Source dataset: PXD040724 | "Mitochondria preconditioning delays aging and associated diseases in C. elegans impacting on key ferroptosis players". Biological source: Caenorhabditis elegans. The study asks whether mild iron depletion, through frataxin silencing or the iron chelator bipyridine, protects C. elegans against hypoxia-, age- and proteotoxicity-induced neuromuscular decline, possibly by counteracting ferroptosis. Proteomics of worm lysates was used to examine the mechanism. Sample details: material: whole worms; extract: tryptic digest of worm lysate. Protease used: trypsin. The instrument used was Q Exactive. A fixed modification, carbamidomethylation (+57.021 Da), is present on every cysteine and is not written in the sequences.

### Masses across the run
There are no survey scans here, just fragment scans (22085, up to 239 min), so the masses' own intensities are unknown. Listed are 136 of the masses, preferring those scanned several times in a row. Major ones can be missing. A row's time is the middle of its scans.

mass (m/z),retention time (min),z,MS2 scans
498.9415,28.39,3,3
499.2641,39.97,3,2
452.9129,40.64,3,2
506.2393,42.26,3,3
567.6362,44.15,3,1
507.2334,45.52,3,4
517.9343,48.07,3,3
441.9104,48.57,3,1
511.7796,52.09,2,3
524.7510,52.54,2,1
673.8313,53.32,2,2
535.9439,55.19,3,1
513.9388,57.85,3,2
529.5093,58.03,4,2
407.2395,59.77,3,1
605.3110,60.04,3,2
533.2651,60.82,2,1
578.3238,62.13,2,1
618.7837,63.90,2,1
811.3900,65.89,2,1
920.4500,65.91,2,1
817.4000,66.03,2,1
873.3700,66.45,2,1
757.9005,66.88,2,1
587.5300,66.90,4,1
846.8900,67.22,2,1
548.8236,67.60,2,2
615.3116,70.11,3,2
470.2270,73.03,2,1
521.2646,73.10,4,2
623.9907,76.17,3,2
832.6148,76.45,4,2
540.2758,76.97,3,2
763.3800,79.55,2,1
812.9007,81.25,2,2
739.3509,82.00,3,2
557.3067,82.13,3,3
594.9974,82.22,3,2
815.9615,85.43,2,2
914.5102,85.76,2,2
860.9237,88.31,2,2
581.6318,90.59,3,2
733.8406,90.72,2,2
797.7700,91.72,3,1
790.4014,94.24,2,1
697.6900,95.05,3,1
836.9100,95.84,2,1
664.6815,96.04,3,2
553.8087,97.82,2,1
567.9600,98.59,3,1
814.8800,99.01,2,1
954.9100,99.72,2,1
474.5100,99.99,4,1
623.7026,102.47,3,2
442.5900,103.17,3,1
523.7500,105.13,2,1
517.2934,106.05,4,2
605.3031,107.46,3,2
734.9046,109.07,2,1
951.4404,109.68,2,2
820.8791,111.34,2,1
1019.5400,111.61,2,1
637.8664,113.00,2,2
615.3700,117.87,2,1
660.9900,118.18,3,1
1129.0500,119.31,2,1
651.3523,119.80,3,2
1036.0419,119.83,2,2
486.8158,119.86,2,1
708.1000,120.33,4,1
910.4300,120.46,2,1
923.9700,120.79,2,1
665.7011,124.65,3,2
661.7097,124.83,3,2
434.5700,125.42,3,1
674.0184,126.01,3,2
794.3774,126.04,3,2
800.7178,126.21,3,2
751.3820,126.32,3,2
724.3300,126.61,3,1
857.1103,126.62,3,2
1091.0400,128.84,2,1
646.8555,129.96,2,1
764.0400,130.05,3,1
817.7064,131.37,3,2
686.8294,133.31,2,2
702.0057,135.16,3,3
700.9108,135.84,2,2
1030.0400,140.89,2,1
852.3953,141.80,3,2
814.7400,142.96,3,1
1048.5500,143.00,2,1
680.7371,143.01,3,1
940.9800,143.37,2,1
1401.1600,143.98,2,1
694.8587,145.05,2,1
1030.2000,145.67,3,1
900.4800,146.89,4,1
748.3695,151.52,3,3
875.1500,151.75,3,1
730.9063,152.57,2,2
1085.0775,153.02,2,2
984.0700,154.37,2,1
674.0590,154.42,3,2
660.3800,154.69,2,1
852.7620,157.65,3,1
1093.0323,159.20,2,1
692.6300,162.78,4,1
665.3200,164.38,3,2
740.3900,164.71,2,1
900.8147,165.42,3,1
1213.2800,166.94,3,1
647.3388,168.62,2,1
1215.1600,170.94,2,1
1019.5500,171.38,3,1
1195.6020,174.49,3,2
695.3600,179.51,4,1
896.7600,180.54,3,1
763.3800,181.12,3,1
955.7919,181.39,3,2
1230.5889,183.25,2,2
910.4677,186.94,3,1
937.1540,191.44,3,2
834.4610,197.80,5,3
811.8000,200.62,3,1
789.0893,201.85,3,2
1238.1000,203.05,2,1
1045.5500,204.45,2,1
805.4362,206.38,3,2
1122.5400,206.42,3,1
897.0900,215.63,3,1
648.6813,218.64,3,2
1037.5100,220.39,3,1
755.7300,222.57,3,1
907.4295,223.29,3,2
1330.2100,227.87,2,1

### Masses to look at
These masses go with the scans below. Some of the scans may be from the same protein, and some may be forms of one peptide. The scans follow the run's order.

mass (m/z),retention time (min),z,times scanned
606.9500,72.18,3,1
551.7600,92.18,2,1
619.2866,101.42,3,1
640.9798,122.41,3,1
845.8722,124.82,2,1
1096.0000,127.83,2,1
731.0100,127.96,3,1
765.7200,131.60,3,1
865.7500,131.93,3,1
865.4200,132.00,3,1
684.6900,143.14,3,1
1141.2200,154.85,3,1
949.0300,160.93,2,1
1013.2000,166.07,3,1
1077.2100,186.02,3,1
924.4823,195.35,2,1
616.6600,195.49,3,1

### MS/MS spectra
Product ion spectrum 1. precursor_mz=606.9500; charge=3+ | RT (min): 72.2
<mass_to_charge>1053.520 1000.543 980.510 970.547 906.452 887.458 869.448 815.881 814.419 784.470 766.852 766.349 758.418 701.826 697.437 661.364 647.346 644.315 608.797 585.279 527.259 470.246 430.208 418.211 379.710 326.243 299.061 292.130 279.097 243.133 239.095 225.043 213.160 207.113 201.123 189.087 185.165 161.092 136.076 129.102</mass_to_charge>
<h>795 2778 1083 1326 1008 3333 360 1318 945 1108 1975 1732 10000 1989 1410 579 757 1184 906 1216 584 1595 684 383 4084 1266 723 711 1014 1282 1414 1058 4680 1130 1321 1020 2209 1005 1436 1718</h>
Identified fragments:
470.246  y4
585.279  y5 +D
418.211  y7++ +HL
906.452  y8 +A
1053.520  y9 +F
527.259  y9++
608.797  y10++ +Y
644.315  y11++ +A
701.826  y12++ +D
766.349  y13++ +E
815.881  y14++ +V
189.087  b2 +TS
161.092  a2
136.076  immonium Y
766.852  y13++ isotope
What it could be:
#1 TSVEDAYFAHLDHTGR | 99%
Source protein: Protein transport protein Sec24C (sec-24.1, Q19371)

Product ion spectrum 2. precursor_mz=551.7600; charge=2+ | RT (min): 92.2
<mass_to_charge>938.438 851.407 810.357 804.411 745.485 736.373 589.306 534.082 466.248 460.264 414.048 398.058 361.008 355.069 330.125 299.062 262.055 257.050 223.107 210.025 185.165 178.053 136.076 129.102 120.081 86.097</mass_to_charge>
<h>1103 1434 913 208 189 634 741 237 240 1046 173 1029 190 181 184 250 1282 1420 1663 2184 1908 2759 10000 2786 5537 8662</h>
Identified fragments:
460.264  y3 +WVR
589.306  y4 +E
736.373  y5 +F
851.407  y6 +D
938.438  y7 +S
223.107  a2
120.081  immonium F
136.076  immonium Y
What it could be:
#1 YSDFEWVR at M+1 | 95%
Source protein: Sorting nexin-3 (snx-3, Q9XW41)

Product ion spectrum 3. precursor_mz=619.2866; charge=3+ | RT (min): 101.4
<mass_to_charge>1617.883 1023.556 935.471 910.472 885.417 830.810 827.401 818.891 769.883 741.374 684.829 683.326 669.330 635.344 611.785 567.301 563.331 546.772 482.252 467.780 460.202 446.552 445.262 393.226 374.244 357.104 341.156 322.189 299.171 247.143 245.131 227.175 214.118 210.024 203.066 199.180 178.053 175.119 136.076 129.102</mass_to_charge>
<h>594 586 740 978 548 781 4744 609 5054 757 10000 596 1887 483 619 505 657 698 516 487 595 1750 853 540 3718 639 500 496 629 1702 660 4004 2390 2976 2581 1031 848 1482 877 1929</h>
Identified fragments:
175.119  y1 +R
445.262  y3 +NR
482.252  y7++
546.772  y8++ +E
684.829  y10++ +FE
741.374  y11++ +I
769.883  y12++ +G
827.401  y13++ +D
203.066  b2 +SD
357.104  b4-H2O
What it could be:
#1 SDDGIFEEEFIENRR | 99%
Source protein: Sorting nexin-3 (snx-3, Q9XW41)

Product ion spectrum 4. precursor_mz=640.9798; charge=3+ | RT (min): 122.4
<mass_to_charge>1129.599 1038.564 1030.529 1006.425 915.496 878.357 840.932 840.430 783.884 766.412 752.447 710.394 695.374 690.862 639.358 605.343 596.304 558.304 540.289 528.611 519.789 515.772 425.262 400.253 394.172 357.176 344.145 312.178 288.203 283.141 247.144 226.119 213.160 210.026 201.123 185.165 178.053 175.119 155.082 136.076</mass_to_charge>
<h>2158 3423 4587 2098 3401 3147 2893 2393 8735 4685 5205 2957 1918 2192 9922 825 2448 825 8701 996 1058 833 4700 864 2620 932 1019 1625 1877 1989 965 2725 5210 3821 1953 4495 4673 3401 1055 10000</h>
Identified fragments:
175.119  y1 +R
312.178  y2 +H
425.262  y3 +I
540.289  y4 +D
639.358  y5 +V
752.447  y6 +L
915.496  y7 +Y
1030.529  y8 +D
515.772  y8++
1129.599  y9 +V
226.119  b3 +AGP
1006.425  b10
394.172  b5-NH3
155.082  internal GP
185.165  internal LV-CO
213.160  internal LV
283.141  internal PAN
136.076  immonium Y
What it could be:
#1 AGPANMSYVDYLVDIHR | 99%
Source protein: Protein transport protein Sec24C (sec-24.1, Q19371)

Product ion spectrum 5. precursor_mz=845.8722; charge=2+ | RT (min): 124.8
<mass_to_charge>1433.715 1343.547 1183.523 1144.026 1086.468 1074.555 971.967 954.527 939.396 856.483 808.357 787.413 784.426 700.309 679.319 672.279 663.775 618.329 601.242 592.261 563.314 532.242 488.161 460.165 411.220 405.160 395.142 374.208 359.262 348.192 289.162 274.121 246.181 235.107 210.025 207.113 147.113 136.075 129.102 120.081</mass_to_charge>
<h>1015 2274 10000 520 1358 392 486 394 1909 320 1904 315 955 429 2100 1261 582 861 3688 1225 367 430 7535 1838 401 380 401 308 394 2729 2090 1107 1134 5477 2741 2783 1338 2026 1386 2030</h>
Identified fragments:
289.162  y3 +GGR
532.242  y5 +QD
679.319  y6 +F
808.357  y7 +E
939.396  y8 +M
1086.468  y9 +F
1183.523  y10 +P
592.261  y10++
1343.547  y11 +C
672.279  y11++
235.107  b2 +AY
348.192  b3 +I
207.113  a2
274.121  internal IC
405.160  internal CPF
120.081  immonium F
136.075  immonium Y
What it could be:
#1 AYICPFMEFQDGGR | 99%
Source protein: Protein transport protein Sec24C (sec-24.1, Q19371)

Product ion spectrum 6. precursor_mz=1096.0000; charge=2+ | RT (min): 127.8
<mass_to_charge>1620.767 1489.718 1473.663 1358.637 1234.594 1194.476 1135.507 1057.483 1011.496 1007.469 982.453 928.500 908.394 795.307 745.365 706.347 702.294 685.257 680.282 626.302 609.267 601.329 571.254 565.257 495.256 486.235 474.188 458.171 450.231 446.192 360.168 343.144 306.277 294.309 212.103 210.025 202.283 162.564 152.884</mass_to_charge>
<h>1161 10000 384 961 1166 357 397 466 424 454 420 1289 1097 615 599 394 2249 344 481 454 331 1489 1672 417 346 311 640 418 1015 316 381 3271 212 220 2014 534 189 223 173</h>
Identified fragments:
450.231  y4
565.257  y5 +D
680.282  y6 +D
795.307  y7 +D
908.394  y8 +I
1007.469  y9 +V
1135.507  y10 +Q
1234.594  y11 +V
1489.718  y14 +PSA
745.365  y14++
1620.767  y15 +M
571.254  b5
702.294  b6 +M
685.257  b6-NH3
212.103  internal PN
343.144  internal PNM
458.171  internal DPNM
What it could be:
#1 LDPNMMPSAVQVIDDDSSTR | 99%
Source protein: Protein transport protein Sec24C (sec-24.1, Q19371)

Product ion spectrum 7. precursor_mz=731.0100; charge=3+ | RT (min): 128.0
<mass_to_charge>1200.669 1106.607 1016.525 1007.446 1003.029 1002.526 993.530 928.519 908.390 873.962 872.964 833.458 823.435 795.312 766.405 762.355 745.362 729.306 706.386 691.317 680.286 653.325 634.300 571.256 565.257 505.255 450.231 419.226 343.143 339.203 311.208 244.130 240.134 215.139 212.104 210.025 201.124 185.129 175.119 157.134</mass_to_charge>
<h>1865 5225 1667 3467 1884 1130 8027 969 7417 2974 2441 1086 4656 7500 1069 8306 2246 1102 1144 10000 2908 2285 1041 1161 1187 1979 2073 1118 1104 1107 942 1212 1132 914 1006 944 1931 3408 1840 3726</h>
Same neutral mass as scan 6, at another charge and at about the same time. Shared peaks include that scan's b5, y4, y5, y6, y7, y8 and y14++.
Identified fragments:
175.119  y1 +R
450.231  y4 +SST
565.257  y5 +D
680.286  y6 +D
795.312  y7 +D
908.390  y8 +I
653.325  y12++
745.362  y14++ +PS
571.256  b5
201.124  a2
343.143  internal PNM
What it could be:
#1 LDPNMMPSAVQVIDDDSSTR | 90%
Source protein: Protein transport protein Sec24C (sec-24.1, Q19371)
Likely also present: ALSNAATLKSELLLAGECLGR [z=3] - b2 185.129, y4 505.255, y5 634.300, y6 691.317, y7 762.355

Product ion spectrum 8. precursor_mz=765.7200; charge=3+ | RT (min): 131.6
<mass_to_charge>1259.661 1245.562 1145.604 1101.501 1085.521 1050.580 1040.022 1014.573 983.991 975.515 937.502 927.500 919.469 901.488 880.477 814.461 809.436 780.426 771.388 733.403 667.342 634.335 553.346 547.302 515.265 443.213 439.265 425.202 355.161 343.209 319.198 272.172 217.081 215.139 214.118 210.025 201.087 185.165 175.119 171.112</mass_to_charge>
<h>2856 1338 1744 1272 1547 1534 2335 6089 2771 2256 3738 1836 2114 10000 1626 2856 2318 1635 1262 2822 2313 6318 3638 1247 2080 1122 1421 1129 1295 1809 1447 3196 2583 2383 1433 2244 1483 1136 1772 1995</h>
Identified fragments:
319.198  y3 +ATK
809.436  y7
880.477  y8 +A
937.502  y9 +G
1050.580  y10 +L
1040.022  y18++
217.081  b2 +TD
1085.521  b9
1245.562  b10 +C
What it could be:
#1 TDIEMRPELCLGAYDLVATK | 90%
Source protein: Protein transport protein Sec24C (sec-24.1, Q19371)
Likely also present: AVVNMISFNPIAPR [z=2] - b2 171.112, y1 175.119, y2 272.172, y3 343.209, b5 515.265, y5 553.346, y8 901.488, y9 1014.573, y10 1145.604, y11 1259.661

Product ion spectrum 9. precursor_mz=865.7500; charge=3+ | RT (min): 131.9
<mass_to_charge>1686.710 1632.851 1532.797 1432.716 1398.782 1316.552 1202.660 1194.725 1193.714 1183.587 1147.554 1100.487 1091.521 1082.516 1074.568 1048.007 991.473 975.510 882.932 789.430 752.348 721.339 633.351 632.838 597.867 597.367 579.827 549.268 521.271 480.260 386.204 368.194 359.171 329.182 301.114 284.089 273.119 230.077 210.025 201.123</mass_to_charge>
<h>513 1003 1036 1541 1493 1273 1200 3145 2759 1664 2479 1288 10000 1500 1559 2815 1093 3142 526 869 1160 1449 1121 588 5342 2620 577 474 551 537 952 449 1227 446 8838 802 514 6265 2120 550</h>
Identified fragments:
789.430  y6
975.510  y7 +W
1074.568  y8 +V
1202.660  y9 +K
1432.716  y11 +DD
1632.851  y13 +TV
1147.554  y20++
230.077  b2 +ND
301.114  b3 +A
1082.516  y19-NH3++
284.089  b3-NH3
273.119  a3
329.182  internal AISG
What it could be:
#1 NDAISGGSEMTVDDKVWQMELIR at M+1 | 90%
Source protein: Protein transport protein Sec24C (sec-24.1, Q19371)

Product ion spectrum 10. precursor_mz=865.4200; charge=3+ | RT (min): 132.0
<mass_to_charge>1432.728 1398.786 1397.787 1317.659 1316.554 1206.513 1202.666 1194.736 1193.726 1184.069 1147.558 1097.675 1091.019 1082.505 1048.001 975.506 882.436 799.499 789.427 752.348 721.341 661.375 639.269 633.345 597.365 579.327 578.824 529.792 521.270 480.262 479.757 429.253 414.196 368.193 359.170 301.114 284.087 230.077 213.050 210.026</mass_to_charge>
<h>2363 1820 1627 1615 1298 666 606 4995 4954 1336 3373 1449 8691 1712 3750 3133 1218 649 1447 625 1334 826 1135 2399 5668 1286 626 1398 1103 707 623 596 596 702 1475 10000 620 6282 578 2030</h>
Identified fragments:
661.375  y5
789.427  y6 +Q
975.506  y7 +W
1202.666  y9 +KV
1432.728  y11 +DD
882.436  y14++ +MTV
1091.019  y19++
1147.558  y20++ +I
230.077  b2 +ND
301.114  b3 +A
414.196  b4 +I
1082.505  y19-NH3++
213.050  b2-NH3
284.087  b3-NH3
What it could be:
#1 NDAISGGSEMTVDDKVWQMELIR | 90%
Source protein: Protein transport protein Sec24C (sec-24.1, Q19371)

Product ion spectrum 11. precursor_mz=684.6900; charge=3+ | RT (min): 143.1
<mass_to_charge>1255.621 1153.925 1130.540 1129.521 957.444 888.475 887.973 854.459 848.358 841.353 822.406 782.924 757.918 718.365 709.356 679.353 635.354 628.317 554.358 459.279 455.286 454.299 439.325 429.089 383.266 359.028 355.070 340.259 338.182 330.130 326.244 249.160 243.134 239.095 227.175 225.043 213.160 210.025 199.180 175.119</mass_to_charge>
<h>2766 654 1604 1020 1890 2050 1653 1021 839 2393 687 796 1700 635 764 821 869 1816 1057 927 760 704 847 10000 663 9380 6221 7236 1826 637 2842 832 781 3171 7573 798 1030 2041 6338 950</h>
Identified fragments:
175.119  y1 +R
338.182  y2 +Y
679.353  y5 +NQV
957.444  y7 +DY
1129.521  y9 +TA
227.175  b2 +IL
454.299  b4 +NL
199.180  a2
What it could be:
#1 ILNLCLPVTADYNQVYR | 90%
Source protein: Protein transport protein Sec24C (sec-24.1, Q19371)

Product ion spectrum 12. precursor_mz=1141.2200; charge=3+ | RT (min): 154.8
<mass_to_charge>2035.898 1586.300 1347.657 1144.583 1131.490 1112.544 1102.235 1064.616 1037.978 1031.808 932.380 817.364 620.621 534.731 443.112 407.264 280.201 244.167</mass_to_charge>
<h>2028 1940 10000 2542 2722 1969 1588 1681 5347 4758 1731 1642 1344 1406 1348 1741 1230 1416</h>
Identified fragments:
244.167  y2 +PK
817.364  y7
932.380  y8 +D
1131.490  y10 +AQ
1037.978  y19++
1347.657  b13
407.264  internal PPLV
What it could be:
#1 SGIFPTGYPNAELPPLVSTN[Deamidated]SFAQDQGNCNPK | 55%
#2 SGIFPTGYPNAELPPLVSTNSFAQDQGNCNPK at M+1 | 5%
The extra dalton could be deamidation or an isotope peak.
Source protein: Protein transport protein Sec24C (sec-24.1, Q19371), if the peptide is right

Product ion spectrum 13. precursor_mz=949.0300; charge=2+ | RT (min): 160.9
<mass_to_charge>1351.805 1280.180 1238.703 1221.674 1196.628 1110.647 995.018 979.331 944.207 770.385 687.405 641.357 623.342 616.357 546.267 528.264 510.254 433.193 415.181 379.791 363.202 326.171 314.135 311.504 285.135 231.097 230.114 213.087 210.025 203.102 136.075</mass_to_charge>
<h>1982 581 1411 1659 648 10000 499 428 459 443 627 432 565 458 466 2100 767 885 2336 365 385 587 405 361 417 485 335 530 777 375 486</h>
Identified fragments:
616.357  y6
687.405  y7 +A
1110.647  y11
1238.703  y12 +Q
1351.805  y13 +L
203.102  b2 +TT
433.193  b4 +ET
546.267  b5 +I
1221.674  y12-NH3
314.135  b3-H2O
415.181  b4-H2O
528.264  b5-H2O
641.357  b6-H2O
770.385  b7-NH3
213.087  internal TE-H2O
231.097  internal TE
What it could be:
#1 TTETILQPVVQAGLDALK | 90%
Source protein: Protein transport protein Sec24C (sec-24.1, Q19371)

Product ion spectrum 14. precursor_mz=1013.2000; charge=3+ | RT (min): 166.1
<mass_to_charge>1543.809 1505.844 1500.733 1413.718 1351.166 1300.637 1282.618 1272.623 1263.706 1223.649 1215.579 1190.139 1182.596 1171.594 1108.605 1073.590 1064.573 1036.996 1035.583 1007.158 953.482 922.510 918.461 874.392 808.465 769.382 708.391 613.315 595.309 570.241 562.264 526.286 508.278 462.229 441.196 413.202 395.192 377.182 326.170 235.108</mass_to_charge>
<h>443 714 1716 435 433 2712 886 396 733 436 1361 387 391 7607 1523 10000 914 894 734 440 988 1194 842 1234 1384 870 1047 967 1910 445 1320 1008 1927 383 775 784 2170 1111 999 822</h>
Identified fragments:
808.465  y8
922.510  y9 +N
1263.706  y12 +EVI
1505.844  y14 +EI
1108.605  y21++
1190.139  y22++ +Y
1064.573  y20-NH3++
326.170  b3-NH3
441.196  b4-NH3
570.241  b5-NH3
874.392  b8-H2O
What it could be:
#1 QTLDEAYAPPANFLEIEVINPITHGVGK at M+1 | 80%
#2 QTLDEAYAPPAN[Deamidated]FLEIEVINPITHGVGK | 10%
The extra dalton could be deamidation or an isotope peak.
Source protein: Sorting nexin-3 (snx-3, Q9XW41)

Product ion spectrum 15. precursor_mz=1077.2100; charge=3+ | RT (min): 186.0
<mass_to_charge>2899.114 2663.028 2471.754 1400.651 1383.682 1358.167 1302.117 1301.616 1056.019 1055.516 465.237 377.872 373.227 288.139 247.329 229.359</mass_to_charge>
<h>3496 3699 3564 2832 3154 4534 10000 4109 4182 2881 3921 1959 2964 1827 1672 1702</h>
Identified fragments:
465.237  y4
1400.651  y11
1055.516  y17++
1301.616  y21++
1358.167  y22++ +L
288.139  b3 +MVG
1056.019  y17++ isotope
1302.117  y21++ isotope
What it could be:
#1 MVGILLSEYIPNTLFHHIYMYDLGNFK at M+1 | 60%
Source protein: Nose resistant to fluoxetine protein 5 (nrf-5, Q93796), if the peptide is right

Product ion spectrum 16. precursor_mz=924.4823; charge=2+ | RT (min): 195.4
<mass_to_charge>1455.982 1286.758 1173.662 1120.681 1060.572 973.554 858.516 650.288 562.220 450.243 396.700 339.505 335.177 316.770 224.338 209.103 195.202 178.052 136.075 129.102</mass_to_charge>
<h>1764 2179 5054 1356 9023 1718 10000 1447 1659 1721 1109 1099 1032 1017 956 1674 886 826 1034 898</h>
Identified fragments:
450.243  y3 +FQR
858.516  y7
973.554  y8 +D
1060.572  y9 +S
1173.662  y10 +L
1286.758  y11 +L
562.220  b5
What it could be:
#1 LDMSDLLSDPVLVFQR | 90%
Source protein: Delta(9)-fatty-acid desaturase fat-6 (fat-6, G5EGN2)

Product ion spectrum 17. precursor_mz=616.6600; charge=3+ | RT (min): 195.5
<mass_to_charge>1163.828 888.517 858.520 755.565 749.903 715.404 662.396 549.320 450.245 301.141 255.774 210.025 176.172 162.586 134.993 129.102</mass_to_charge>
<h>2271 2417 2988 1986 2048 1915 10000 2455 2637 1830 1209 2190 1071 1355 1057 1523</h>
Identified fragments:
450.245  y3 +FQR
549.320  y4 +V
662.396  y5 +L
858.520  y7 +PV
What it could be:
#1 LDMSDLLSDPVLVFQR | 90%
Source protein: Delta(9)-fatty-acid desaturase fat-6 (fat-6, G5EGN2)

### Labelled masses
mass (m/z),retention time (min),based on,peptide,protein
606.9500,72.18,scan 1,TSVEDAYFAHLDHTGR,sec-24.1
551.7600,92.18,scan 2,YSDFEWVR at M+1,snx-3
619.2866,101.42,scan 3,SDDGIFEEEFIENRR,snx-3
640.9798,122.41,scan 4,AGPANMSYVDYLVDIHR,sec-24.1
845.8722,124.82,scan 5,AYICPFMEFQDGGR,sec-24.1
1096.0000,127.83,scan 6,LDPNMMPSAVQVIDDDSSTR,sec-24.1
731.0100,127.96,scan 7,LDPNMMPSAVQVIDDDSSTR,sec-24.1
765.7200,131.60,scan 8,TDIEMRPELCLGAYDLVATK,sec-24.1
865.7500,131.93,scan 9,NDAISGGSEMTVDDKVWQMELIR at M+1,sec-24.1
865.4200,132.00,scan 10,NDAISGGSEMTVDDKVWQMELIR,sec-24.1
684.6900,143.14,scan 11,ILNLCLPVTADYNQVYR,sec-24.1
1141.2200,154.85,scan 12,SGIFPTGYPNAELPPLVSTN[Deamidated]SFAQDQGNCNPK (uncertain),"sec-24.1, if the peptide is right"
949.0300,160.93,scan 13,TTETILQPVVQAGLDALK,sec-24.1
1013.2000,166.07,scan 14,QTLDEAYAPPANFLEIEVINPITHGVGK at M+1 (uncertain),snx-3
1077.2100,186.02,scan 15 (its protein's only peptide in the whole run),MVGILLSEYIPNTLFHHIYMYDLGNFK at M+1 (uncertain),"nrf-5, if the peptide is right (rests on one peptide)"
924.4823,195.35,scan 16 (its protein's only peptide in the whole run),LDMSDLLSDPVLVFQR,fat-6 (rests on one peptide)
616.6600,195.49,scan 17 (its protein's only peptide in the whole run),LDMSDLLSDPVLVFQR,fat-6 (rests on one peptide)

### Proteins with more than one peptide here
- Scans 1, 4, 5, 6, 7, 8, 9, 10, 11 and 13: 8 peptides of Protein transport protein Sec24C (sec-24.1, Q19371). These scans cover residues 353-372, 462-475, 486-501, 503-522, 644-661, 853-869, 943-965 and 1103-1119 of its 1126 residues. Scan 12 may belong here too.
- Scans 2, 3 and 14: 3 peptides of Sorting nexin-3 (snx-3, Q9XW41). These scans cover residues 16-43, 71-78 and 105-119 of its 162 residues.